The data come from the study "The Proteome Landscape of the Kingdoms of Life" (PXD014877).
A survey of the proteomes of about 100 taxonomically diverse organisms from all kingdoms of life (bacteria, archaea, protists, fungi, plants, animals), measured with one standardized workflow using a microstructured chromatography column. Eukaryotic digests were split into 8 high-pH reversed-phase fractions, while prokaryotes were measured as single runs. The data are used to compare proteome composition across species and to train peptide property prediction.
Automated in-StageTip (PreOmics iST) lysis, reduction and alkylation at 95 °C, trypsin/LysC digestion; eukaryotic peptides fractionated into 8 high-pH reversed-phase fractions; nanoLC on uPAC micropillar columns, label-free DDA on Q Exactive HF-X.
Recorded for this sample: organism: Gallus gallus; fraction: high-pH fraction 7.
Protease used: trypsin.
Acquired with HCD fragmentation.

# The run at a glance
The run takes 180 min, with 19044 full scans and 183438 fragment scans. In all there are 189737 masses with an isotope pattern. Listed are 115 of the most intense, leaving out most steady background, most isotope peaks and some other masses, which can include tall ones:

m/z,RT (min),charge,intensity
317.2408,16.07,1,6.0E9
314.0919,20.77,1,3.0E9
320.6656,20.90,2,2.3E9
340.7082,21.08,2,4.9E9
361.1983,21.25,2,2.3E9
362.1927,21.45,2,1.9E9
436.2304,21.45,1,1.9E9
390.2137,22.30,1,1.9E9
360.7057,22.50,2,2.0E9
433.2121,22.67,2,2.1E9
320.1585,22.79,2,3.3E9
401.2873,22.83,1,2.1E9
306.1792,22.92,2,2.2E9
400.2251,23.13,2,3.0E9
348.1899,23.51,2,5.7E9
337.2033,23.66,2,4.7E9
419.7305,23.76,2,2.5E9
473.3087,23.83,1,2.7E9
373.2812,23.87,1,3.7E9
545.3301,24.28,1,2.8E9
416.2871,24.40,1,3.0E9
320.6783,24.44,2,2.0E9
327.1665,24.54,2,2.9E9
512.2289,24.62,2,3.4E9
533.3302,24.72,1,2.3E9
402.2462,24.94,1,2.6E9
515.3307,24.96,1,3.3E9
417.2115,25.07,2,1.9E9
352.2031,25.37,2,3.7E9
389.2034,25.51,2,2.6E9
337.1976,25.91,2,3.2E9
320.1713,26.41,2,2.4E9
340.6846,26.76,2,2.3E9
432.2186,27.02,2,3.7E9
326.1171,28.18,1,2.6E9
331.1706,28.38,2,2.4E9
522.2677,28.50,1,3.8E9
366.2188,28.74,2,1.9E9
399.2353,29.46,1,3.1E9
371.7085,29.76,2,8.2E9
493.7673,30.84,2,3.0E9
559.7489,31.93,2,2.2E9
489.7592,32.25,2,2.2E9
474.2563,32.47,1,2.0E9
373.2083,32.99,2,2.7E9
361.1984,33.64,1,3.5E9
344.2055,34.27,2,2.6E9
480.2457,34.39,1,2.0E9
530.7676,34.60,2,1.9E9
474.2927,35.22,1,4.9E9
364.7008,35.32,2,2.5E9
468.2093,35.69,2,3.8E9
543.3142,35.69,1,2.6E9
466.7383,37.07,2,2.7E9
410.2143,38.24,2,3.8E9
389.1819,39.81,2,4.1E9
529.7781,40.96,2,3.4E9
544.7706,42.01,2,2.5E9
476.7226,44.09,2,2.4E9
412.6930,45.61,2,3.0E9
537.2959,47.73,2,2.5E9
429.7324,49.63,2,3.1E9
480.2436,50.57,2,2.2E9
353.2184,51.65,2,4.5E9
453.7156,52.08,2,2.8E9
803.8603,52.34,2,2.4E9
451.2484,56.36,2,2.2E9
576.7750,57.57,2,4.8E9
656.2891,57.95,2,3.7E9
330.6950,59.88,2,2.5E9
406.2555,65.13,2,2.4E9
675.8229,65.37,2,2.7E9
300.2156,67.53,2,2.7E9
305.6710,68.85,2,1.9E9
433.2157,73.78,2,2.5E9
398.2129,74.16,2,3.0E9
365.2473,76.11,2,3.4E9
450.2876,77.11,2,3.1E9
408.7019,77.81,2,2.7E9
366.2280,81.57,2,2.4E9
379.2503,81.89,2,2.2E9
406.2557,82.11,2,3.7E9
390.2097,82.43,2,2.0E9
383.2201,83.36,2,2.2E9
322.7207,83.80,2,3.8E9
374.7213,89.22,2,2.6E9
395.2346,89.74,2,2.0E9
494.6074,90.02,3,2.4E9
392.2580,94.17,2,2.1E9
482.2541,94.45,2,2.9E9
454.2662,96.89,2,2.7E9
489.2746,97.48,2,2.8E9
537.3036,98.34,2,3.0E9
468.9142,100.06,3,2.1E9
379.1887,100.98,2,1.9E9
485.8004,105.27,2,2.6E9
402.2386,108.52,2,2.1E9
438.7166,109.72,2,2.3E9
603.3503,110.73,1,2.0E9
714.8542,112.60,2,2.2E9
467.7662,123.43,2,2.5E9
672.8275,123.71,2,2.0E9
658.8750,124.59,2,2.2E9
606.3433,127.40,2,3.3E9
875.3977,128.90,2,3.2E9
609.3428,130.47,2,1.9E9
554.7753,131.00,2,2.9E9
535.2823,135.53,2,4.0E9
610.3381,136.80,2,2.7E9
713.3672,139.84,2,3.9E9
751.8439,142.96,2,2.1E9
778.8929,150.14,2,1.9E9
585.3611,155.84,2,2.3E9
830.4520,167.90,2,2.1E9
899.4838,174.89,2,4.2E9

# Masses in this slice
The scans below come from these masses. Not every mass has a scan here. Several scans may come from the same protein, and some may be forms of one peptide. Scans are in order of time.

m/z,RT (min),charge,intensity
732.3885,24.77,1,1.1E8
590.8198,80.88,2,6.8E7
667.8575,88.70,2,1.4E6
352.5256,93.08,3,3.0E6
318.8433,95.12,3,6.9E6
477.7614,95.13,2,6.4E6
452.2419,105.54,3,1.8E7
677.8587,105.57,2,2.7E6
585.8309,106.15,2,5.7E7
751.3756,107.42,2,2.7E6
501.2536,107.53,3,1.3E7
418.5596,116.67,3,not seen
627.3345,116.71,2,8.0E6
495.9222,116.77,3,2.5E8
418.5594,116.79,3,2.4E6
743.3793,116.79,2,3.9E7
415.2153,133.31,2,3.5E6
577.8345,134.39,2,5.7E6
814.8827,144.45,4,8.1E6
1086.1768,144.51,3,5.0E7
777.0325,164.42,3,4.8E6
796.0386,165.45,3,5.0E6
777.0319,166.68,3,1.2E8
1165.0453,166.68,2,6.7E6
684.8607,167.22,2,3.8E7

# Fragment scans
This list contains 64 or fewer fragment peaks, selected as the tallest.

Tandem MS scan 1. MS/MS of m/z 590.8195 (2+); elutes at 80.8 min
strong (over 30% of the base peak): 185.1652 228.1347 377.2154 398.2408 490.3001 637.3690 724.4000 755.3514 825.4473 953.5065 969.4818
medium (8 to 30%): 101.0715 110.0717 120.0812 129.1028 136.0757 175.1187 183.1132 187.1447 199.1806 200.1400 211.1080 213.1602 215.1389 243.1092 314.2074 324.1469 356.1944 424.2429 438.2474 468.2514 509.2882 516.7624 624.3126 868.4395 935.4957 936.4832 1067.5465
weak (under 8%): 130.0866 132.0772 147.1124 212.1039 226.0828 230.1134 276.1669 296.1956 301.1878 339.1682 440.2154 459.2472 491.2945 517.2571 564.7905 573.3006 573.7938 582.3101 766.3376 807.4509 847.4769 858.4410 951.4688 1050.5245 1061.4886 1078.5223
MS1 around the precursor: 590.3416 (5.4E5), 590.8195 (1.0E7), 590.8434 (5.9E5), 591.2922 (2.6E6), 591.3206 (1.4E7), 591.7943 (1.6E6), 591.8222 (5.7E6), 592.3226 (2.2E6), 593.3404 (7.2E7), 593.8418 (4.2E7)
Possible sequences:
1. LNQTSFITTR 99%
Source protein: Cytochrome c oxidase subunit 2 (MT-CO2, P18944)
Interpreted peaks: 825.4473 [y7]; 724.4000 [y6]; 953.5065 [y8]; 377.2154 [y3]; 228.1347 [b2]; 637.3690 [y5]; 490.3001 [y4]; 468.2514 [y8-H2O^2+]; 101.0715 [Q immonium]; 211.1080 [b2-NH3]; 936.4832 [y8-NH3]; 243.1092 [internal-NQ]; 187.1447 [internal-IT-CO]; 175.1187 [y1]; 1067.5465 [y9]; 215.1389 [internal-IT]; 120.0812 [F immonium]; 356.1944 [b3]; 200.1400 [a2]; 935.4957 [y8-H2O]; 339.1682 [b3-NH3]; 582.3101 [p-NH3^2+]; 1050.5245 [y9-NH3]; 276.1669 [y2]; 230.1134 [internal-QT]; 440.2154 [b4-NH3]; 212.1039 [internal-QT-H2O]

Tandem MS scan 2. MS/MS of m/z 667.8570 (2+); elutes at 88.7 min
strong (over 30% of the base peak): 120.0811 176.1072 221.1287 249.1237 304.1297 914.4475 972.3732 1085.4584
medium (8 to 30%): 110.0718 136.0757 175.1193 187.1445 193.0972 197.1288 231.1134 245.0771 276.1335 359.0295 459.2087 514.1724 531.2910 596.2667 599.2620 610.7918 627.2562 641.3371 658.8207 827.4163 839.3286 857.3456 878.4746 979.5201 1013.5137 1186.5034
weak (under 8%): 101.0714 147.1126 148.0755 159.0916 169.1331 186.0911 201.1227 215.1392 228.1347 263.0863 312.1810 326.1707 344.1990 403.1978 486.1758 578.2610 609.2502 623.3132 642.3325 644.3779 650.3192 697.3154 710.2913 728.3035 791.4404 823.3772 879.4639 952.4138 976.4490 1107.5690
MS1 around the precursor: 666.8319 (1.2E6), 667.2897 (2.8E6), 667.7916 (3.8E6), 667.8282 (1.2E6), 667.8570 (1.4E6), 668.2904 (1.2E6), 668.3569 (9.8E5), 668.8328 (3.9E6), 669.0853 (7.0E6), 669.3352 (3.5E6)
Compared with scan 1, this peptide measures about 154.08 Da heavier. The peaks in common include that scan's b2. Shifted by that mass: that scan's y3 to 531.2910 (y5 here), y4 to 644.3779 (y6 here), y5 to 791.4404 (y7 here), y6 to 878.4746 (y8 here), y7 to 979.5201 (y9 here).
Possible sequences:
1. LNQTSFITTRPG 90%
Source protein: Cytochrome c oxidase subunit 2 (MT-CO2, P18944)
Interpreted peaks: 120.0811 [F immonium]; 878.4746 [y8]; 979.5201 [y9]; 531.2910 [y5]; 791.4404 [y7]; 228.1347 [b2]; 101.0714 [Q immonium]; 644.3779 [y6]; 1107.5690 [y10]

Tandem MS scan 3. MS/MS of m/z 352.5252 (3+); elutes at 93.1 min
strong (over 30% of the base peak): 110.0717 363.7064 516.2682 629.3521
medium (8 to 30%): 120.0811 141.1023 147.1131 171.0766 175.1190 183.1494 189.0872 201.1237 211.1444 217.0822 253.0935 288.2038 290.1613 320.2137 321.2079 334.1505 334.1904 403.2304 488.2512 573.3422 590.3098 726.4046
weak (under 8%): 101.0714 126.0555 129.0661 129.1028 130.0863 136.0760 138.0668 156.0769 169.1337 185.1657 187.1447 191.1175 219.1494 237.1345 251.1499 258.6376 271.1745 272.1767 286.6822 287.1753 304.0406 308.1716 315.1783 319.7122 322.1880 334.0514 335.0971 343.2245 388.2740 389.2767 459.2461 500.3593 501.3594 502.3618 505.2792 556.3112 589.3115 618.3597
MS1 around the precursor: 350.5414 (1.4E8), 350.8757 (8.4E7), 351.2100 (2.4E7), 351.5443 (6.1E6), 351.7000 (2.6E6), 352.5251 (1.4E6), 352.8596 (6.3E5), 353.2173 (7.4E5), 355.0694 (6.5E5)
Possible sequences:
1. TDLPLGHFR 99%
Source protein: Cytochrome c oxidase subunit 2 (MT-CO2, P18944)
Interpreted peaks: 110.0717 [H immonium]; 363.7064 [y6^2+]; 516.2682 [y4]; 629.3521 [y5]; 183.1494 [internal-LP-CO]; 726.4046 [y6]; 120.0811 [F immonium]; 175.1190 [y1]; 217.0822 [b2]; 189.0872 [a2]; 211.1444 [internal-LP]; 315.1783 [y5^2+]; 322.1880 [y2]; 459.2461 [y3]; 308.1716 [internal-LGH]; 258.6376 [y4^2+]

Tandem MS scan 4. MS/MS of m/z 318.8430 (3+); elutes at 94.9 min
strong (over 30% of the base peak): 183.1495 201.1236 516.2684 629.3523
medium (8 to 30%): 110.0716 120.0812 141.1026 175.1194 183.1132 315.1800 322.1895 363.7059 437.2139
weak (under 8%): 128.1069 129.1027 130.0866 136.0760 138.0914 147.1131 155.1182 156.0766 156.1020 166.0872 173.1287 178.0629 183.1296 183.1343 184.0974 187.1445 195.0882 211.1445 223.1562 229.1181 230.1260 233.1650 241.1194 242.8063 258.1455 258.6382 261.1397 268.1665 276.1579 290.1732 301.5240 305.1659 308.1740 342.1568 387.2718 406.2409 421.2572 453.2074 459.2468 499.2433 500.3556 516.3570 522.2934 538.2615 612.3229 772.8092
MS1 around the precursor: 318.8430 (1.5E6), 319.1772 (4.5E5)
Compared with scan 3, this peptide measures about 101.05 Da lighter. Shared peaks include scan 3's y1, y2, y3, y4, y4^2+, y5, y5^2+ and y6^2+.
Possible sequences:
1. DLPLGHFR 99%
Source protein: Cytochrome c oxidase subunit 2 (MT-CO2, P18944)
Interpreted peaks: 201.1236 [a2]; 516.2684 [y4]; 629.3523 [y5]; 183.1495 [internal-LP-CO]; 363.7059 [y6^2+]; 175.1194 [y1]; 110.0716 [H immonium]; 120.0812 [F immonium]; 322.1895 [y2]; 315.1800 [y5^2+]; 242.8063 [y6^3+]; 211.1445 [internal-LP]; 258.6382 [y4^2+]; 230.1260 [y3^2+]; 229.1181 [b2]; 195.0882 [internal-GH]; 499.2433 [y4-NH3]; 459.2468 [y3]; 308.1740 [internal-LGH]; 342.1568 [internal-GHF]; 268.1665 [internal-PLG]; 612.3229 [y5-NH3]

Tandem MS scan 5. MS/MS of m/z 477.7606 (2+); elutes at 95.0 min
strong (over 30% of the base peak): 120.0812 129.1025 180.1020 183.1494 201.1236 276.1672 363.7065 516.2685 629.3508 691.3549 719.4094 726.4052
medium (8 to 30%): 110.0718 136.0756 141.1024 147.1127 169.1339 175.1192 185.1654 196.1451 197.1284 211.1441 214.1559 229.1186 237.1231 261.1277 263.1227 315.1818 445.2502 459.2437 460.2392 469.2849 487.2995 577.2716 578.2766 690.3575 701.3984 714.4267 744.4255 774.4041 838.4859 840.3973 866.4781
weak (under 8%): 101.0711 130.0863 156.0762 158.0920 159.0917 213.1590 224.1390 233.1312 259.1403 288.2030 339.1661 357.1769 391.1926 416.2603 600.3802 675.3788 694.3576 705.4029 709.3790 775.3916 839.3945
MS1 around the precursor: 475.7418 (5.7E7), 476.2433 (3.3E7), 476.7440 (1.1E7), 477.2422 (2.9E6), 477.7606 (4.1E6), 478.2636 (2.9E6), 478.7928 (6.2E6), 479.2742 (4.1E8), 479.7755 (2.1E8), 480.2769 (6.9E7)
Same neutral mass as scan 4, at another charge and at about the same time. The peaks in common include scan 4's b2, y1, y3, y4, y5, y5^2+ and y6^2+.
Possible sequences:
1. DLPLGHFR 98%
Source protein: Cytochrome c oxidase subunit 2 (MT-CO2, P18944)
Interpreted peaks: 201.1236 [a2]; 363.7065 [y6^2+]; 726.4052 [y6]; 120.0812 [F immonium]; 516.2685 [y4]; 629.3508 [y5]; 183.1494 [internal-LP-CO]; 175.1192 [y1]; 110.0718 [H immonium]; 211.1441 [internal-LP]; 229.1186 [b2]; 315.1818 [y5^2+]; 459.2437 [y3]; 709.3790 [y6-NH3]; 158.0920 [y1-NH3]

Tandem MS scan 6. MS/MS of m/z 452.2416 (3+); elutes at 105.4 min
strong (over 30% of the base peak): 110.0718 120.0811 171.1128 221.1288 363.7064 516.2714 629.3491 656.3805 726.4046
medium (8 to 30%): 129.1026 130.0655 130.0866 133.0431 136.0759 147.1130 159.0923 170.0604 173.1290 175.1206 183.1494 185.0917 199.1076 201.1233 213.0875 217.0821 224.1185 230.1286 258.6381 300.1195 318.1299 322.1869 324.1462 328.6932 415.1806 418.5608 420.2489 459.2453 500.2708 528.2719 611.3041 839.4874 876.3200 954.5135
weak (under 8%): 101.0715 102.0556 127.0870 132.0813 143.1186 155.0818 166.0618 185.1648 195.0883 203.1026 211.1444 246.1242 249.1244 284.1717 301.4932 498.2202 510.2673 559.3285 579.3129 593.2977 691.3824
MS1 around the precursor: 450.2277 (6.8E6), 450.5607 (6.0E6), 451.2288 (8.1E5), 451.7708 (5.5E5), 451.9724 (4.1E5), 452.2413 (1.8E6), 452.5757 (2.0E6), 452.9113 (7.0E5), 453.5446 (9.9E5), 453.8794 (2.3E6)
Compared with scan 3, this peptide measures about 299.15 Da heavier. The peaks in common include scan 3's y1, y2, y3, y4, y4^2+, y5, y6 and y6^2+.
Possible sequences:
1. TPTTDLPLGHFR 99%
Source protein: Cytochrome c oxidase subunit 2 (MT-CO2, P18944)
Interpreted peaks: 726.4046 [y6]; 516.2714 [y4]; 120.0811 [F immonium]; 110.0718 [H immonium]; 363.7064 [y6^2+]; 171.1128 [a2]; 629.3491 [y5]; 318.1299 [internal-TTD]; 199.1076 [b2]; 175.1206 [y1]; 418.5608 [y11^3+]; 322.1869 [y2]; 415.1806 [internal-PTTD]; 300.1195 [internal-TTD-H2O]; 611.3041 [b6-H2O]; 954.5135 [y8]; 230.1286 [y3^2+]; 459.2453 [y3]; 420.2489 [y7^2+]; 183.1494 [internal-LP-CO]; 185.0917 [internal-TT-H2O]; 839.4874 [y7]; 258.6381 [y4^2+]; 217.0821 [internal-TD]; 211.1444 [internal-LP]; 498.2202 [b5-H2O]; 203.1026 [internal-TT]; 195.0883 [internal-GH]

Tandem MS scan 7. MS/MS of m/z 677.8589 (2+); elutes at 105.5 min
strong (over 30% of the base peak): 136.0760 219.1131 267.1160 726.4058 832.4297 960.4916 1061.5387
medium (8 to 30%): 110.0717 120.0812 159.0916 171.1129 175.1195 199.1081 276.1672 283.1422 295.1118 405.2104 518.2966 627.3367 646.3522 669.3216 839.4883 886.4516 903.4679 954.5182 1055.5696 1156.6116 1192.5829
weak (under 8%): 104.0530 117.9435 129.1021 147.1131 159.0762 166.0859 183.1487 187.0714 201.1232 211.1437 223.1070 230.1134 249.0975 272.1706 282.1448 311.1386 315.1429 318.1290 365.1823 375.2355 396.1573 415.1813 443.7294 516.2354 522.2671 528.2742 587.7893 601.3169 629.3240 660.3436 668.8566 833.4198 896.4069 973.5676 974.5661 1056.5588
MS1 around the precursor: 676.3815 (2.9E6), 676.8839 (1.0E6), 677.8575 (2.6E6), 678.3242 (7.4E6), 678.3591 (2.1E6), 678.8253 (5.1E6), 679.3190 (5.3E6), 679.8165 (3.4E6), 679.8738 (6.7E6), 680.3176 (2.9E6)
The same neutral mass as scan 6, in a different charge state and at about the same time. The peaks in common include that scan's b2, y1, y6, y7 and y8.
Possible sequences:
1. TPTTDLPLGHFR 99%
Source protein: Cytochrome c oxidase subunit 2 (MT-CO2, P18944)
Interpreted peaks: 726.4058 [y6]; 839.4883 [y7]; 175.1195 [y1]; 1055.5696 [y9]; 171.1129 [a2]; 954.5182 [y8]; 1156.6116 [y10]; 199.1081 [b2]; 120.0812 [F immonium]; 110.0717 [H immonium]; 627.3367 [y11^2+]; 415.1813 [internal-PTTD]; 516.2354 [b5]; 668.8566 [p-H2O^2+]; 318.1290 [internal-TTD]; 282.1448 [b3-H2O]

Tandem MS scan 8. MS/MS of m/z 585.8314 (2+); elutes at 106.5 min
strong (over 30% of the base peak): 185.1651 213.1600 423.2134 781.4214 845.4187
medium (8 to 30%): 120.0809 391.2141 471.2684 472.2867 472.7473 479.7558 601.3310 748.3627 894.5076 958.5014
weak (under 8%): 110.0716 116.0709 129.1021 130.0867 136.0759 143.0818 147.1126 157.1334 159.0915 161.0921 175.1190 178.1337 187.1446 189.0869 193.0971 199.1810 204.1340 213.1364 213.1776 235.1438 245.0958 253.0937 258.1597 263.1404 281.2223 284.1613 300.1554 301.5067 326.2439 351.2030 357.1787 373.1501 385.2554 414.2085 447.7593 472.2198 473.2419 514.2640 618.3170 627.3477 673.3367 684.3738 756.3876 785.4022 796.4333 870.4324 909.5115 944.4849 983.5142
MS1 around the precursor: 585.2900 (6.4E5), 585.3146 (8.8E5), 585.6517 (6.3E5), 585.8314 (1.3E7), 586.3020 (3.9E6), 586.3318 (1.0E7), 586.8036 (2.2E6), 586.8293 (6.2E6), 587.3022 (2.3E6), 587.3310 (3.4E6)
Possible sequences:
1. IVIPM(+15.99)ESPIR 99%
Source protein: Cytochrome c oxidase subunit 2 (MT-CO2, P18944)
Interpreted peaks: 423.2134 [y7^2+]; 213.1600 [b2]; 845.4187 [y7]; 781.4214 [y7-CH4SO]; 185.1651 [a2]; 391.2141 [y7-CH4SO^2+]; 958.5014 [y8]; 601.3310 [y5]; 894.5076 [y8-CH4SO]; 479.7558 [y8^2+]; 748.3627 [y6]; 472.2867 [y4]; 175.1190 [y1]; 245.0958 [internal-PM(+15.99)]; 385.2554 [y3]; 447.7593 [y8-CH4SO^2+]; 326.2439 [b3]; 414.2085 [y7-H2O^2+]

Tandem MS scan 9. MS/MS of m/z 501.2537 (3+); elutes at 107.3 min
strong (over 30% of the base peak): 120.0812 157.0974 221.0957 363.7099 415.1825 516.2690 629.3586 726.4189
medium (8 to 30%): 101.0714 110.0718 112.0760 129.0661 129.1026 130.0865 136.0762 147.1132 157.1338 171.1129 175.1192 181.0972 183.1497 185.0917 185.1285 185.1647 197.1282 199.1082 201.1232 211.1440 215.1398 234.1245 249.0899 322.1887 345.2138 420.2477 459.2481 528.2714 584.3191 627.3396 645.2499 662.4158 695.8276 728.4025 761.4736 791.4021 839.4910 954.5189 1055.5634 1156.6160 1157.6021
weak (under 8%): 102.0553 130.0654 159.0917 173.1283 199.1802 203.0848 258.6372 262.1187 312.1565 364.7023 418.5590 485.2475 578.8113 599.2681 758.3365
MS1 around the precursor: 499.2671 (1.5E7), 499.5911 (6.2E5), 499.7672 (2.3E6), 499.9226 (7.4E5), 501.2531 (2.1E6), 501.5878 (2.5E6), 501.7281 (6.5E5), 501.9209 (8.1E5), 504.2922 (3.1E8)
Compared with scan 7, this peptide measures about 147.04 Da heavier. The peaks in common include scan 7's y1, y6, y7, y8, y9, y10 and y11^2+.
Possible sequences:
1. M(+15.99)TPTTDLPLGHFR 99%
Source protein: Cytochrome c oxidase subunit 2 (MT-CO2, P18944)
Interpreted peaks: 726.4189 [y6]; 516.2690 [y4]; 120.0812 [F immonium]; 363.7099 [y6^2+]; 221.0957 [a2]; 629.3586 [y5]; 415.1825 [internal-PTTD]; 110.0718 [H immonium]; 249.0899 [b2]; 175.1192 [y1]; 171.1129 [internal-LG]; 183.1497 [internal-LP-CO]; 839.4910 [y7]; 1055.5634 [y9]; 199.1082 [internal-TP]; 1156.6160 [y10]; 181.0972 [internal-TP-H2O]; 528.2714 [internal-PTTDL]; 627.3396 [y11^2+]; 954.5189 [y8]; 459.2481 [y3]; 645.2499 [b6-H2O]; 322.1887 [y2]; 211.1440 [internal-LP]; 420.2477 [y7^2+]; 185.0917 [b2-CH4SO]; 578.8113 [y10^2+]; 758.3365 [b7-H2O]; 258.6372 [y4^2+]; 418.5590 [y11^3+]; 599.2681 [b6-CH4SO]

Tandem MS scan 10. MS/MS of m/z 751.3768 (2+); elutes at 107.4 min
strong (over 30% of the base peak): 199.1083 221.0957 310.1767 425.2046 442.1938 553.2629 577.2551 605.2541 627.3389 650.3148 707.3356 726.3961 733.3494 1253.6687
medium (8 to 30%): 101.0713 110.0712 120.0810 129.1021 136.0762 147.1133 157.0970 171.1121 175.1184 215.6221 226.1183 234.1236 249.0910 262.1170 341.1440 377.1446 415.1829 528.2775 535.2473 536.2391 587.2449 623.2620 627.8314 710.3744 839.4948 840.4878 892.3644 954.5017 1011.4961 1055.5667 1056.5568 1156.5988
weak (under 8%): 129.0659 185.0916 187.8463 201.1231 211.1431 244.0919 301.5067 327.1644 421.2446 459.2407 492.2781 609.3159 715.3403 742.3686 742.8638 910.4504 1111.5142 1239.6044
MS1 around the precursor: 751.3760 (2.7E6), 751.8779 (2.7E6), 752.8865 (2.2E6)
The same neutral mass as scan 9, in a different charge state and at about the same time. Shared peaks include that scan's b2, y1, y3, y7, y8, y9, y10 and y11^2+.
Possible sequences:
1. M(+15.99)TPTTDLPLGHFR 99%
Source protein: Cytochrome c oxidase subunit 2 (MT-CO2, P18944)
Interpreted peaks: 1253.6687 [y11]; 726.3961 [y6]; 627.3389 [y11^2+]; 221.0957 [a2]; 839.4948 [y7]; 1055.5667 [y9]; 415.1829 [internal-PTTD]; 249.0910 [b2]; 954.5017 [y8]; 120.0810 [F immonium]; 110.0712 [H immonium]; 1156.5988 [y10]; 175.1184 [y1]; 528.2775 [y9^2+]; 742.8638 [p-NH3^2+]; 742.3686 [p-H2O^2+]; 459.2407 [y3]; 185.0916 [b2-CH4SO]

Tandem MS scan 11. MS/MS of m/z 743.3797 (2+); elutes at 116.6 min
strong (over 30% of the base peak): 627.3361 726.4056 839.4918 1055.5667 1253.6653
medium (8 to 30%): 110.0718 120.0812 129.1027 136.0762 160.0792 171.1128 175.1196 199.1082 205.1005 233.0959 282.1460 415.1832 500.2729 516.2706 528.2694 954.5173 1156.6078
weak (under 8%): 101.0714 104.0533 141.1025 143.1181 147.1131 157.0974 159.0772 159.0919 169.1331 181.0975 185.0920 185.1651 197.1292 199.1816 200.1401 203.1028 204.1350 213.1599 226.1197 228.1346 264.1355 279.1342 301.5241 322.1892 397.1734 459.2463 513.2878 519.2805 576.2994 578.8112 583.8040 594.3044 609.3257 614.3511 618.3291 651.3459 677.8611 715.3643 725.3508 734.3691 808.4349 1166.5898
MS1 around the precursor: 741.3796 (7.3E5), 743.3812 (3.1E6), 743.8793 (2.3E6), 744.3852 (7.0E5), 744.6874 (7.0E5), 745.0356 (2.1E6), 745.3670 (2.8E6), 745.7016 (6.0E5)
Relative to scan 10, this peptide measures about 15.99 Da lighter. The peaks in common include scan 10's y3, y6, y7, y8, y9, y10, y11 and y11^2+. Shifted by that mass: that scan's b2 to 233.0959.
Possible sequences:
1. MTPTTDLPLGHFR 99%
Source protein: Cytochrome c oxidase subunit 2 (MT-CO2, P18944)
Interpreted peaks: 726.4056 [y6]; 627.3361 [y11^2+]; 1253.6653 [y11]; 1055.5667 [y9]; 839.4918 [y7]; 415.1832 [internal-PTTD]; 954.5173 [y8]; 199.1082 [internal-TP]; 205.1005 [a2]; 171.1128 [internal-LG]; 1156.6078 [y10]; 528.2694 [internal-PTTDL]; 110.0718 [H immonium]; 120.0812 [F immonium]; 233.0959 [b2]; 175.1196 [y1]; 516.2706 [y4]; 181.0975 [internal-TP-H2O]; 322.1892 [y2]; 578.8112 [y10^2+]; 618.3291 [y11-H2O^2+]; 519.2805 [y9-H2O^2+]; 677.8611 [y12^2+]; 185.0920 [internal-TT-H2O]; 459.2463 [y3]; 143.1181 [internal-LG-CO]; 734.3691 [p-H2O^2+]; 104.0533 [M immonium]; 203.1028 [internal-TT]

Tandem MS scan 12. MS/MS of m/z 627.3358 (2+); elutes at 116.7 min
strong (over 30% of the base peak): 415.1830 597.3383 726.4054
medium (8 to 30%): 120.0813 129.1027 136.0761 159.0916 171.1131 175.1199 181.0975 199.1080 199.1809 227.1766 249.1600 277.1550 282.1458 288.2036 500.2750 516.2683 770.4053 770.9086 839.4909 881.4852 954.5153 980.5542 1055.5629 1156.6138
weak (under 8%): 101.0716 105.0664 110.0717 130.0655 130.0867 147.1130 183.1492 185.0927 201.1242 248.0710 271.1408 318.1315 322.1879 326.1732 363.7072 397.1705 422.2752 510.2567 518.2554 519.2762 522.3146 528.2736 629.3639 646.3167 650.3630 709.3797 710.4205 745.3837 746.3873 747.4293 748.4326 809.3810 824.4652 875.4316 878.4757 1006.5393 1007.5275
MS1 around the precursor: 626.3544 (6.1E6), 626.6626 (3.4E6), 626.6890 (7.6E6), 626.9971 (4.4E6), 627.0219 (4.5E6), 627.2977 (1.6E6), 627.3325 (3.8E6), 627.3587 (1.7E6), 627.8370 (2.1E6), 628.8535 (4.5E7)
Against scan 6, this peptide measures about 101.05 Da lighter. Recurring here: scan 6's y1, y2, y4, y6, y6^2+, y7 and y8.
Possible sequences:
1. PTTDLPLGHFR 99%
Source protein: Cytochrome c oxidase subunit 2 (MT-CO2, P18944)
Interpreted peaks: 726.4054 [y6]; 415.1830 [b4]; 1055.5629 [y9]; 839.4909 [y7]; 171.1131 [a2]; 199.1080 [b2]; 1156.6138 [y10]; 954.5153 [y8]; 175.1199 [y1]; 181.0975 [b2-H2O]; 120.0813 [F immonium]; 516.2683 [y4]; 282.1458 [b3-H2O]; 110.0717 [H immonium]; 318.1315 [internal-TTD]; 363.7072 [y6^2+]; 709.3797 [y6-NH3]; 322.1879 [y2]; 397.1705 [b4-H2O]; 510.2567 [b5-H2O]; 326.1732 [internal-DLP]; 519.2762 [y9-H2O^2+]

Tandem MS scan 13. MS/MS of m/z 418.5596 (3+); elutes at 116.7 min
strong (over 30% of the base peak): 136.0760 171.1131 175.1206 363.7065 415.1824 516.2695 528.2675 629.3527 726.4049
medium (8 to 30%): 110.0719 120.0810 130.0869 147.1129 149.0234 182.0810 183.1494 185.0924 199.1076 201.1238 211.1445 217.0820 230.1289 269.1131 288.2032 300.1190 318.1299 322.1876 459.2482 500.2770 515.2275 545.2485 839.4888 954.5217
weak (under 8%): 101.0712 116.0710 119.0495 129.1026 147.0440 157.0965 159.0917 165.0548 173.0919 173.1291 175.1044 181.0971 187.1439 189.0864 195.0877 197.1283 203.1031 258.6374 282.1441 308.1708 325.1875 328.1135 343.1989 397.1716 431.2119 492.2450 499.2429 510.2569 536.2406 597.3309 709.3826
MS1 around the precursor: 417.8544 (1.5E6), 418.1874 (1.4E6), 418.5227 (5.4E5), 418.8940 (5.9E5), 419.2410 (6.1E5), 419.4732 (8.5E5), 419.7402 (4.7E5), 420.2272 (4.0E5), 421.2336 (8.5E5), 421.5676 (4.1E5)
The same neutral mass as scan 12, at another charge and at about the same time. The peaks in common include that scan's b4, y1, y2, y4, y6, y6^2+, y7 and y8.
Possible sequences:
1. PTTDLPLGHFR 99%
Source protein: Cytochrome c oxidase subunit 2 (MT-CO2, P18944)
Interpreted peaks: 726.4049 [y6]; 516.2695 [y4]; 629.3527 [y5]; 363.7065 [y6^2+]; 528.2675 [b5]; 415.1824 [b4]; 175.1206 [y1]; 171.1131 [a2]; 318.1299 [internal-TTD]; 120.0810 [F immonium]; 110.0719 [H immonium]; 217.0820 [internal-TD]; 300.1190 [internal-TTD-H2O]; 183.1494 [internal-LP-CO]; 199.1076 [b2]; 322.1876 [y2]; 954.5217 [y8]; 459.2482 [y3]; 230.1289 [y3^2+]; 185.0924 [internal-TT-H2O]; 211.1445 [internal-LP]; 839.4888 [y7]; 203.1031 [internal-TT]; 195.0877 [internal-GH]; 510.2569 [b5-H2O]; 181.0971 [b2-H2O]; 258.6374 [y4^2+]; 499.2429 [y4-NH3]; 308.1708 [internal-LGH]; 189.0864 [internal-TD-CO]; 397.1716 [b4-H2O]; 282.1441 [b3-H2O]; 709.3826 [y6-NH3]; 431.2119 [internal-TTDL]

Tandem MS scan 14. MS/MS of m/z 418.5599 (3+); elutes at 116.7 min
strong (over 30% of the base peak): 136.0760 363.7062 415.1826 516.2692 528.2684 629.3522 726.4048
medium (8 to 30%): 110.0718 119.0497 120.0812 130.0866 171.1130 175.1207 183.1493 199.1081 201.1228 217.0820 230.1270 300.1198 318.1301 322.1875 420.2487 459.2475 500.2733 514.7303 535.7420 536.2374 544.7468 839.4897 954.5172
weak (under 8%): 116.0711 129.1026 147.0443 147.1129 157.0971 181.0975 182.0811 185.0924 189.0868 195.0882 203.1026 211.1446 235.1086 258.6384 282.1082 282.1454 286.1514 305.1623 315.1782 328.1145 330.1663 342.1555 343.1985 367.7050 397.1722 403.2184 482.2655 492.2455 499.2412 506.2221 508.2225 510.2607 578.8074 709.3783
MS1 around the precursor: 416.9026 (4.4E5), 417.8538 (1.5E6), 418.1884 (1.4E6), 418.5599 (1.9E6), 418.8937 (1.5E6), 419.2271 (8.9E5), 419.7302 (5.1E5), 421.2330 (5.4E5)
Same neutral mass as scan 12, in a different charge state and at about the same time. Recurring here: scan 12's b4, y1, y2, y4, y6, y6^2+, y7 and y8.
Possible sequences:
1. PTTDLPLGHFR 99%
Source protein: Cytochrome c oxidase subunit 2 (MT-CO2, P18944)
Interpreted peaks: 726.4048 [y6]; 516.2692 [y4]; 629.3522 [y5]; 363.7062 [y6^2+]; 415.1826 [b4]; 528.2684 [b5]; 318.1301 [internal-TTD]; 171.1130 [a2]; 175.1207 [y1]; 300.1198 [internal-TTD-H2O]; 500.2733 [a5]; 217.0820 [internal-TD]; 322.1875 [y2]; 183.1493 [internal-LP-CO]; 459.2475 [y3]; 199.1081 [b2]; 954.5172 [y8]; 110.0718 [H immonium]; 120.0812 [F immonium]; 230.1270 [y3^2+]; 420.2487 [y7^2+]; 839.4897 [y7]; 195.0882 [internal-GH]; 185.0924 [internal-TT-H2O]; 211.1446 [internal-LP]; 258.6384 [y4^2+]; 510.2607 [b5-H2O]; 181.0975 [b2-H2O]; 203.1026 [internal-TT]; 499.2412 [y4-NH3]; 397.1722 [b4-H2O]; 282.1454 [b3-H2O]; 709.3783 [y6-NH3]; 330.1663 [internal-TDL]; 305.1623 [y2-NH3]; 315.1782 [y5^2+]; 189.0868 [internal-TD-CO]; 578.8074 [y10^2+]; 342.1555 [internal-GHF]

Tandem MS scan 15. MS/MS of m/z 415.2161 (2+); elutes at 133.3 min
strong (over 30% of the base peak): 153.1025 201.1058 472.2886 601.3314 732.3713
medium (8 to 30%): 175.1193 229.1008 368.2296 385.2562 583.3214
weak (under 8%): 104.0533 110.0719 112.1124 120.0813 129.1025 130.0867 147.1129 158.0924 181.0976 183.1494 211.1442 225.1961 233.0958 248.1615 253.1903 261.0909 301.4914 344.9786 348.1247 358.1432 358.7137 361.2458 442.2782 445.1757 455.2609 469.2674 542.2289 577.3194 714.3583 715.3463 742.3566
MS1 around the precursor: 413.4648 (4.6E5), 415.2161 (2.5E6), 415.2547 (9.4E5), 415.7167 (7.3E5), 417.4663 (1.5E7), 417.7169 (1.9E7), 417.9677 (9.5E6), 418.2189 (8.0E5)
Against scan 8, this peptide measures about 341.23 Da lighter. The peaks in common include that scan's y1, y3, y4 and y5.
Possible sequences:
1. PMESPIR 99%
Source protein: Cytochrome c oxidase subunit 2 (MT-CO2, P18944)
Interpreted peaks: 732.3713 [y6]; 601.3314 [y5]; 201.1058 [a2]; 472.2886 [y4]; 229.1008 [b2]; 175.1193 [y1]; 385.2562 [y3]; 583.3214 [y5-H2O]; 368.2296 [y3-NH3]; 358.1432 [b3]; 455.2609 [y4-NH3]; 104.0533 [M immonium]; 714.3583 [y6-H2O]; 261.0909 [internal-ME]; 445.1757 [b4]; 715.3463 [y6-NH3]; 183.1494 [internal-PI-CO]; 158.0924 [y1-NH3]; 211.1442 [internal-PI]; 348.1247 [internal-MES]; 233.0958 [internal-ME-CO]; 542.2289 [b5]

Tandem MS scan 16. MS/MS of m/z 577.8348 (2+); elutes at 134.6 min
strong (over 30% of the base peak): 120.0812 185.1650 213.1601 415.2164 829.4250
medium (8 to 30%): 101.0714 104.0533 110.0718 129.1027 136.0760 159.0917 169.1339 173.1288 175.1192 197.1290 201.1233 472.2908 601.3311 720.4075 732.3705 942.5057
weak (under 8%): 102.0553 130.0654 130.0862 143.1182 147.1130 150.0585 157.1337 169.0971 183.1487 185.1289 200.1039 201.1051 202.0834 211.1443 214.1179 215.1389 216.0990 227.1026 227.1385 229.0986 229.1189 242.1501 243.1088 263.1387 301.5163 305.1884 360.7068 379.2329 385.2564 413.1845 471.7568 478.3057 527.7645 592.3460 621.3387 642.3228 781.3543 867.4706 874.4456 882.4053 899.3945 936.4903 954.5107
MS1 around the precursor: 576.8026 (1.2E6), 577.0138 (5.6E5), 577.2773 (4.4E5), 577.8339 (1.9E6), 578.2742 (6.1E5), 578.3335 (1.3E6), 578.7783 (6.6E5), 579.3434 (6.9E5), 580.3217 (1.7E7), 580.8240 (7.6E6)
Relative to scan 8, the neutral mass is about 15.99 Da lighter. Shared peaks include scan 8's b2, y1, y3, y4 and y5. Shifted by that mass, divided by the ion's charge: scan 8's y6 to 732.3705, y7 to 829.4250, y7^2+ to 415.2164, y8 to 942.5057, y8^2+ to 471.7568.
Possible sequences:
1. IVIPMESPIR 99%
Source protein: Cytochrome c oxidase subunit 2 (MT-CO2, P18944)
Interpreted peaks: 829.4250 [y7]; 213.1601 [b2]; 185.1650 [a2]; 415.2164 [y7^2+]; 942.5057 [y8]; 104.0533 [M immonium]; 175.1192 [y1]; 601.3311 [y5]; 732.3705 [y6]; 472.2908 [y4]; 201.1051 [internal-PM-CO]; 471.7568 [y8^2+]; 102.0553 [E immonium]; 867.4706 [b8]; 385.2564 [y3]; 229.0986 [internal-PM]; 183.1487 [internal-IP-CO]; 211.1443 [internal-IP]

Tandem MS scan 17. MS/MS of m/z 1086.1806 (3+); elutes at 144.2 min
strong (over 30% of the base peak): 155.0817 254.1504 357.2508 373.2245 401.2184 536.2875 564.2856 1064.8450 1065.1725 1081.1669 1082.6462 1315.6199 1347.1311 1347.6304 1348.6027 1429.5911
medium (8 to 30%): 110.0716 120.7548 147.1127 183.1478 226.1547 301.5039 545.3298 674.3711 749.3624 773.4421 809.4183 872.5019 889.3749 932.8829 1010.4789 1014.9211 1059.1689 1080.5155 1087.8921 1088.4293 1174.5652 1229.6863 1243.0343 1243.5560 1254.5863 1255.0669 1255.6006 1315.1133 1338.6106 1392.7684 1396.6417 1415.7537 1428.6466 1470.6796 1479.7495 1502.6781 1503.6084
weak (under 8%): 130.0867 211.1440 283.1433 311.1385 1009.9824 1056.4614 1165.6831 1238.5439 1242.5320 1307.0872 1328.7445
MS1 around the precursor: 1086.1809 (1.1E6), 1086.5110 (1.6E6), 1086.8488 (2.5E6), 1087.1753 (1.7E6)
Possible sequences:
1. PGVFYGQC(+57.02)SEIC(+57.02)GANHSYM(+15.99)PIVVESTPLK 99%
Source protein: Cytochrome c oxidase subunit 2 (MT-CO2, P18944)
Interpreted peaks: 254.1504 [b3]; 357.2508 [y3]; 155.0817 [b2]; 1065.1725 [p-CH4SO^3+ iso1]; 1347.6304 [y24^2+ iso1]; 401.2184 [b4]; 373.2245 [a4]; 1082.6462 [y10]; 536.2875 [a5]; 564.2856 [b5]; 1347.1311 [y24^2+]; 1064.8450 [p-CH4SO^3+]; 1428.6466 [y25^2+]; 1080.5155 [p-NH3^3+]; 147.1127 [y1]; 773.4421 [y7]; 226.1547 [a3]; 545.3298 [y5]; 110.0716 [H immonium]; 749.3624 [b7]; 1174.5652 [y21^2+]; 1254.5863 [y22^2+]; 889.3749 [b16^2+]; 1010.4789 [y18^2+ iso1]; 932.8829 [b17^2+]; 1338.6106 [y24-NH3^2+]; 674.3711 [y6]; 872.5019 [y8]; 1243.0343 [b22^2+ iso1]; 183.1478 [internal-PI-CO]; 1229.6863 [y11]; 1392.7684 [y12]; 1238.5439 [b11]; 283.1433 [internal-FY-CO]; 211.1440 [internal-PI]; 130.0867 [y1-NH3]; 1165.6831 [y11-CH4SO]; 311.1385 [internal-FY]; 1009.9824 [y18^2+]; 1328.7445 [y12-CH4SO]; 1242.5320 [b22^2+]

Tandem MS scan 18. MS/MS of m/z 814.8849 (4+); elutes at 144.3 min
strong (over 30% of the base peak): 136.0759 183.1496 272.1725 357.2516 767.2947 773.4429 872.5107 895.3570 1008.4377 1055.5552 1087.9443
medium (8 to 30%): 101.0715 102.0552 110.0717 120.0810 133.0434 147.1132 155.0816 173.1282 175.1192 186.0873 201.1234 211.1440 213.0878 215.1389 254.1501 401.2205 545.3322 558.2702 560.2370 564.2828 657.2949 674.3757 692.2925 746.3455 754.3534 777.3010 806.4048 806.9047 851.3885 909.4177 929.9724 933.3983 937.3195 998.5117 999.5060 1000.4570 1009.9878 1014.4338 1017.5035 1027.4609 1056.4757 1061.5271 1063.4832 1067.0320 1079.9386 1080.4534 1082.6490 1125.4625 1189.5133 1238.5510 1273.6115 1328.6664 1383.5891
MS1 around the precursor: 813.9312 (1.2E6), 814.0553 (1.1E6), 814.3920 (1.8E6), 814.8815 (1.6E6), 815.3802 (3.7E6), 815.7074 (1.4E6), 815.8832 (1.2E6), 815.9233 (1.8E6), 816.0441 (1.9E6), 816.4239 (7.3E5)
Same neutral mass as scan 17, in a different charge state and at about the same time. The peaks in common include scan 17's y1, y3, y5, y6, y7, y8, y10 and y18^2+.
Possible sequences:
1. PGVFYGQC(+57.02)SEIC(+57.02)GANHSYM(+15.99)PIVVESTPLK 99%
Source protein: Cytochrome c oxidase subunit 2 (MT-CO2, P18944)
Interpreted peaks: 872.5107 [y8]; 183.1496 [internal-PI-CO]; 136.0759 [Y immonium]; 773.4429 [y7]; 1087.9443 [b19^2+]; 357.2516 [y3]; 1125.4625 [b10]; 120.0810 [F immonium]; 110.0717 [H immonium]; 674.3757 [y6]; 1082.6490 [y10]; 186.0873 [internal-GQ]; 1014.4338 [b18^2+]; 401.2205 [b4]; 211.1440 [internal-PI]; 564.2828 [b5]; 101.0715 [Q immonium]; 147.1132 [y1]; 1009.9878 [y18^2+]; 254.1501 [b3]; 133.0434 [C(cam) immonium]; 155.0816 [b2]; 929.9724 [y17^2+]; 545.3322 [y5]; 1238.5510 [b11]; 102.0552 [E immonium]

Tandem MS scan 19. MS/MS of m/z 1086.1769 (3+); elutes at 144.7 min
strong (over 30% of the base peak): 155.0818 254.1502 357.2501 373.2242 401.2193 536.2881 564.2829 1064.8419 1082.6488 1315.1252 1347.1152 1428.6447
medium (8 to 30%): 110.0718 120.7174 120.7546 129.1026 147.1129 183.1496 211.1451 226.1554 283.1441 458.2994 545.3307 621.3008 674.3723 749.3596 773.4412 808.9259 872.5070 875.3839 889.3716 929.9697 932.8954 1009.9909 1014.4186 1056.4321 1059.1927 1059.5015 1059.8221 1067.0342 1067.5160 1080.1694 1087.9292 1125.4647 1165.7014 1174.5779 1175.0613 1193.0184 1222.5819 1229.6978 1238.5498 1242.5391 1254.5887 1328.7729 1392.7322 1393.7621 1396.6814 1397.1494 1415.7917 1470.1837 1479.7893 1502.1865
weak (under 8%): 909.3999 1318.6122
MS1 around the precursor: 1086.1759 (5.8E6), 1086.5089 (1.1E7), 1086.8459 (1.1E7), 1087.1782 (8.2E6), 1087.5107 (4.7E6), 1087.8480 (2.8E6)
Same neutral mass as scan 18, in a different charge state and at about the same time. Recurring here: that scan's y3, y5, y6, y7, y8, y10, y17^2+ and y18^2+.
Possible sequences:
1. PGVFYGQC(+57.02)SEIC(+57.02)GANHSYM(+15.99)PIVVESTPLK 99%
Source protein: Cytochrome c oxidase subunit 2 (MT-CO2, P18944)
Interpreted peaks: 254.1502 [b3]; 357.2501 [y3]; 155.0818 [b2]; 1082.6488 [y10]; 401.2193 [b4]; 1064.8419 [p-CH4SO^3+]; 373.2242 [a4]; 1347.1152 [y24^2+]; 564.2829 [b5]; 536.2881 [a5]; 1315.1252 [y24-CH4SO^2+]; 1428.6447 [y25^2+]; 1087.9292 [b19^2+]; 545.3307 [y5]; 226.1554 [a3]; 1254.5887 [y22^2+]; 773.4412 [y7]; 147.1129 [y1]; 1080.1694 [p-H2O^3+]; 889.3716 [b16^2+]; 674.3723 [y6]; 932.8954 [b17^2+]; 1479.7893 [y13]; 110.0718 [H immonium]; 1502.1865 [y26^2+]; 1222.5819 [y22-CH4SO^2+]; 872.5070 [y8]; 183.1496 [internal-PI-CO]; 1470.1837 [y26-CH4SO^2+]; 749.3596 [b7]; 1174.5779 [y21^2+]; 1392.7322 [y12]; 1009.9909 [y18^2+]; 1229.6978 [y11]; 1238.5498 [b11]; 1125.4647 [b10]; 1242.5391 [b22^2+]; 211.1451 [internal-PI]; 458.2994 [y4]; 929.9697 [y17^2+]; 808.9259 [y14^2+]; 1193.0184 [b21^2+]; 1014.4186 [b18^2+]; 129.1026 [y1-H2O]; 621.3008 [b6]; 1318.6122 [y23^2+]; 909.3999 [b8]

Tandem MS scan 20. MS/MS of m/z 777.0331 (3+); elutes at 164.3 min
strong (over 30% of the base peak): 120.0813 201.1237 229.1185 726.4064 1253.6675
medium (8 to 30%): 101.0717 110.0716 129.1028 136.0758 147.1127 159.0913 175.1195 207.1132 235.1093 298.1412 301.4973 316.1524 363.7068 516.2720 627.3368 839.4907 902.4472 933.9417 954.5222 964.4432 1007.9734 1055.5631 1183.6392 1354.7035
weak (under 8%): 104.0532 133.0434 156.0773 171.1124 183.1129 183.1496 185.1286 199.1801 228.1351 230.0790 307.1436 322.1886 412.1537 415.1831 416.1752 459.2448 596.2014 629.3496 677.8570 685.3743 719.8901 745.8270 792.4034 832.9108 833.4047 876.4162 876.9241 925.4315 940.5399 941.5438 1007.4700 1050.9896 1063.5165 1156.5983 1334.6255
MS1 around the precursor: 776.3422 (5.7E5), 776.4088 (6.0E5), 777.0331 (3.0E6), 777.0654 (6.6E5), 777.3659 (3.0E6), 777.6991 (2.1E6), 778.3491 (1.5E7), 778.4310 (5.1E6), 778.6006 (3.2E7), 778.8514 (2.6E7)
Against scan 9, the neutral mass is about 827.34 Da heavier. Shared peaks include scan 9's y4, y5, y6, y6^2+, y7, y8, y9 and y11^2+.
Possible sequences:
1. DLSFDSYM(+15.99)TPTTDLPLGHFR 99%
Source protein: Cytochrome c oxidase subunit 2 (MT-CO2, P18944)
Interpreted peaks: 201.1237 [a2]; 726.4064 [y6]; 1253.6675 [y11]; 229.1185 [b2]; 120.0813 [F immonium]; 298.1412 [b3-H2O]; 207.1132 [internal-SF-CO]; 316.1524 [b3]; 839.4907 [y7]; 363.7068 [y6^2+]; 136.0758 [Y immonium]; 933.9417 [y16^2+]; 1354.7035 [y12]; 516.2720 [y4]; 175.1195 [y1]; 110.0716 [H immonium]; 627.3368 [y11^2+]; 954.5222 [y8]; 1055.5631 [y9]; 1007.9734 [y17^2+ iso1]; 235.1093 [internal-SF]; 925.4315 [y16-NH3^2+]; 876.9241 [y15^2+ iso1]; 629.3496 [y5]; 459.2448 [y3]; 1050.9896 [y18^2+]; 322.1886 [y2]; 415.1831 [internal-PTTD]; 171.1124 [internal-LG]; 412.1537 [internal-YM(+15.99)T]; 677.8570 [y12^2+]; 876.4162 [y15^2+]; 1007.4700 [y17^2+]; 832.9108 [y14^2+]; 104.0532 [M immonium]

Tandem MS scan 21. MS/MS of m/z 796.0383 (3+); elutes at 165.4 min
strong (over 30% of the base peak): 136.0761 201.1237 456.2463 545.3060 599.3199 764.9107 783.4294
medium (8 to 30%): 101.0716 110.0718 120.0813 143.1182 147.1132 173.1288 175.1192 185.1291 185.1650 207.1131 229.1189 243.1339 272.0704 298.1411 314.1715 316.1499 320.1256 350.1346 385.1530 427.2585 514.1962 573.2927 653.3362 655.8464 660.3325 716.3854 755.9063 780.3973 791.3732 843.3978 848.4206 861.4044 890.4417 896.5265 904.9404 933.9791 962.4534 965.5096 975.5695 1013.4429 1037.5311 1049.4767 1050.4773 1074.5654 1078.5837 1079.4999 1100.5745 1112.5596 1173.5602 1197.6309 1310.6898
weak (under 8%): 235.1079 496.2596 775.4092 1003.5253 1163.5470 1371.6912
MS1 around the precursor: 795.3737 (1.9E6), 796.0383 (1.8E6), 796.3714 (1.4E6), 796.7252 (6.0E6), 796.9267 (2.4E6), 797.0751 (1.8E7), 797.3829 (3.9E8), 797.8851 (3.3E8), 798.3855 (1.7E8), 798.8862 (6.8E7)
Compared with scan 20, this peptide measures about 57.02 Da heavier. Shared peaks include scan 20's b2, b3 and y1. Moved by the same mass, divided by the ion's charge: scan 20's y4 to 573.2927, y6 to 783.4294, y7 to 896.5265, y11 to 1310.6898, y11^2+ to 655.8464.
Possible sequences:
1. DLSFDSYM(+15.99)TPTTDLPLGH(+57.02)FR 70%
2. other 30%
Source protein: Cytochrome c oxidase subunit 2 (MT-CO2, P18944), if the peptide is right
Interpreted peaks: 201.1237 [a2]; 136.0761 [Y immonium]; 783.4294 [y6]; 229.1189 [b2]; 1310.6898 [y11]; 120.0813 [F immonium]; 655.8464 [y11^2+]; 896.5265 [y7]; 298.1411 [b3-H2O]; 316.1499 [b3]; 175.1192 [y1]; 962.4534 [y16^2+]; 904.9404 [y15^2+]; 110.0718 [H immonium]; 350.1346 [internal-SFD]; 1079.4999 [y18^2+]; 573.2927 [y4]

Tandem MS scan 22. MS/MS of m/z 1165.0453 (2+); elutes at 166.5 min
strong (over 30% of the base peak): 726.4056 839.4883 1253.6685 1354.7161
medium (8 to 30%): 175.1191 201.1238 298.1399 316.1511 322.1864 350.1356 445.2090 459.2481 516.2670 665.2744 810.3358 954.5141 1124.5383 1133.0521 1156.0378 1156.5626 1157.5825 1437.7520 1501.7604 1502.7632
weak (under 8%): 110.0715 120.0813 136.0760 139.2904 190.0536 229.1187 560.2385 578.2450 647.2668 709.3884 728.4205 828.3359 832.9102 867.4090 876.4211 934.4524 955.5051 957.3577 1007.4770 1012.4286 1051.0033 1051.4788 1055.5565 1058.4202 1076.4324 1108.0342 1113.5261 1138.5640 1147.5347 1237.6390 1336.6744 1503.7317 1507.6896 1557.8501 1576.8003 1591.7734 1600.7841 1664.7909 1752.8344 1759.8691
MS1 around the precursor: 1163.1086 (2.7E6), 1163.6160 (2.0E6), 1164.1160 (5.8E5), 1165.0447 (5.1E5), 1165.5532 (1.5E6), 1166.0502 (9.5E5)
The same neutral mass as scan 20, at another charge, but 2 min later. The peaks in common include that scan's y8, y9, y11, y12, y14^2+, y15^2+, y17^2+ and y18^2+.
Possible sequences:
1. DLSFDSYM(+15.99)TPTTDLPLGHFR 99%
Source protein: Cytochrome c oxidase subunit 2 (MT-CO2, P18944)
Interpreted peaks: 1253.6685 [y11]; 726.4056 [y6]; 839.4883 [y7]; 1354.7161 [y12]; 322.1864 [y2]; 516.2670 [y4]; 1502.7632 [y13 iso1]; 1501.7604 [y13]; 1437.7520 [y13-CH4SO]; 1133.0521 [p-CH4SO^2+]; 175.1191 [y1]; 316.1511 [b3]; 201.1238 [a2]; 954.5141 [y8]; 350.1356 [internal-SFD]; 665.2744 [b6]; 459.2481 [y3]; 298.1399 [b3-H2O]; 1156.0378 [p-H2O^2+]; 810.3358 [b7-H2O]; 445.2090 [b4-H2O]; 229.1187 [b2]; 876.4211 [y15^2+]; 828.3359 [b7]; 578.2450 [b5]; 120.0813 [F immonium]; 1055.5565 [y9]; 1007.4770 [y17^2+]; 1664.7909 [y14]; 1051.0033 [y18^2+]; 1076.4324 [b9]; 1058.4202 [b9-H2O]; 647.2668 [b6-H2O]; 709.3884 [y6-NH3]; 1012.4286 [b9-CH4SO]; 832.9102 [y14^2+]; 136.0760 [Y immonium]; 867.4090 [y15-H2O^2+]; 560.2385 [b5-H2O]; 957.3577 [b8-H2O]; 110.0715 [H immonium]

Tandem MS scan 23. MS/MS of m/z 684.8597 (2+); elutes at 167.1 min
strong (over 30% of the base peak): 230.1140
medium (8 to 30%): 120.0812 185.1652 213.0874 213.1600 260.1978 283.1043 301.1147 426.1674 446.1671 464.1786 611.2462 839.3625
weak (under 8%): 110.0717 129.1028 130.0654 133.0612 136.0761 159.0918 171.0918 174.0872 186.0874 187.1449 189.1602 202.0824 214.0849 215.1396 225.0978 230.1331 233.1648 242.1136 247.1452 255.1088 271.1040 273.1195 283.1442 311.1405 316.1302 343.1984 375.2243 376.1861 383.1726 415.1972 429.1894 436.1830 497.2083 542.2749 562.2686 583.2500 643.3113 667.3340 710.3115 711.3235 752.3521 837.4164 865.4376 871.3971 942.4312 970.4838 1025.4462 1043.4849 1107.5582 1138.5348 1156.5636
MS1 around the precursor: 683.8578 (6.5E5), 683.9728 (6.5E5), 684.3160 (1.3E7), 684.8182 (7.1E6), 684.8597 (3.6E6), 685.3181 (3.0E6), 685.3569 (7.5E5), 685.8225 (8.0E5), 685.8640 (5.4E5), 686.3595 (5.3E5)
Possible sequences:
1. VIITADDVLHSW 90%
Source protein: Cytochrome c oxidase subunit 2 (MT-CO2, P18944)
Interpreted peaks: 185.1652 [a2]; 213.1600 [b2]; 1043.4849 [y9]; 159.0918 [W immonium]; 429.1894 [y3]; 1156.5636 [y10]; 942.4312 [y8]; 110.0717 [H immonium]; 871.3971 [y7]; 542.2749 [y4]

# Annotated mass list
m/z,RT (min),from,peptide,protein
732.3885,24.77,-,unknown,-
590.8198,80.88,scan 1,LNQTSFITTR,MT-CO2
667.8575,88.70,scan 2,LNQTSFITTRPG,MT-CO2
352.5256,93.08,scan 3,TDLPLGHFR,MT-CO2
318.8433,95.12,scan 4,DLPLGHFR,MT-CO2
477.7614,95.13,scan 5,DLPLGHFR,MT-CO2
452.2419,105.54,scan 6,TPTTDLPLGHFR,MT-CO2
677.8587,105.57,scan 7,TPTTDLPLGHFR,MT-CO2
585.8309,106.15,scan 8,IVIPM(+15.99)ESPIR,MT-CO2
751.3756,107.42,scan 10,M(+15.99)TPTTDLPLGHFR,MT-CO2
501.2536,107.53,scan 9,M(+15.99)TPTTDLPLGHFR,MT-CO2
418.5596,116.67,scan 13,PTTDLPLGHFR,MT-CO2
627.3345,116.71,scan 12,PTTDLPLGHFR,MT-CO2
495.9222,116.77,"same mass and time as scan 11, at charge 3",MTPTTDLPLGHFR,MT-CO2
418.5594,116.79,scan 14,PTTDLPLGHFR,MT-CO2
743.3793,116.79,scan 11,MTPTTDLPLGHFR,MT-CO2
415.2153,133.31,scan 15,PMESPIR,MT-CO2
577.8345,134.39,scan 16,IVIPMESPIR,MT-CO2
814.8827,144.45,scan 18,PGVFYGQC(+57.02)SEIC(+57.02)GANHSYM(+15.99)PIVVESTPLK,MT-CO2
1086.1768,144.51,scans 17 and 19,PGVFYGQC(+57.02)SEIC(+57.02)GANHSYM(+15.99)PIVVESTPLK,MT-CO2
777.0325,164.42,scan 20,DLSFDSYM(+15.99)TPTTDLPLGHFR,MT-CO2
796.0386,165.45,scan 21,DLSFDSYM(+15.99)TPTTDLPLGH(+57.02)FR (uncertain),"MT-CO2, if the peptide is right"
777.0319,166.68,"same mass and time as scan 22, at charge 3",DLSFDSYM(+15.99)TPTTDLPLGHFR,MT-CO2
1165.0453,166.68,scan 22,DLSFDSYM(+15.99)TPTTDLPLGHFR,MT-CO2
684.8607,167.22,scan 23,VIITADDVLHSW,MT-CO2

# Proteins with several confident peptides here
- Scans 1, 2, 3, 4, 5, 6, 7, 8, 9, 10, 11, 12, 13, 14, 15, 16, 17, 18, 19, 20, 22 and 23: 12 peptides of Cytochrome c oxidase subunit 2 (MT-CO2, P18944). These scans cover residues 114-133, 141-162 and 178-216 of its 227 residues. Scan 21 may belong here too.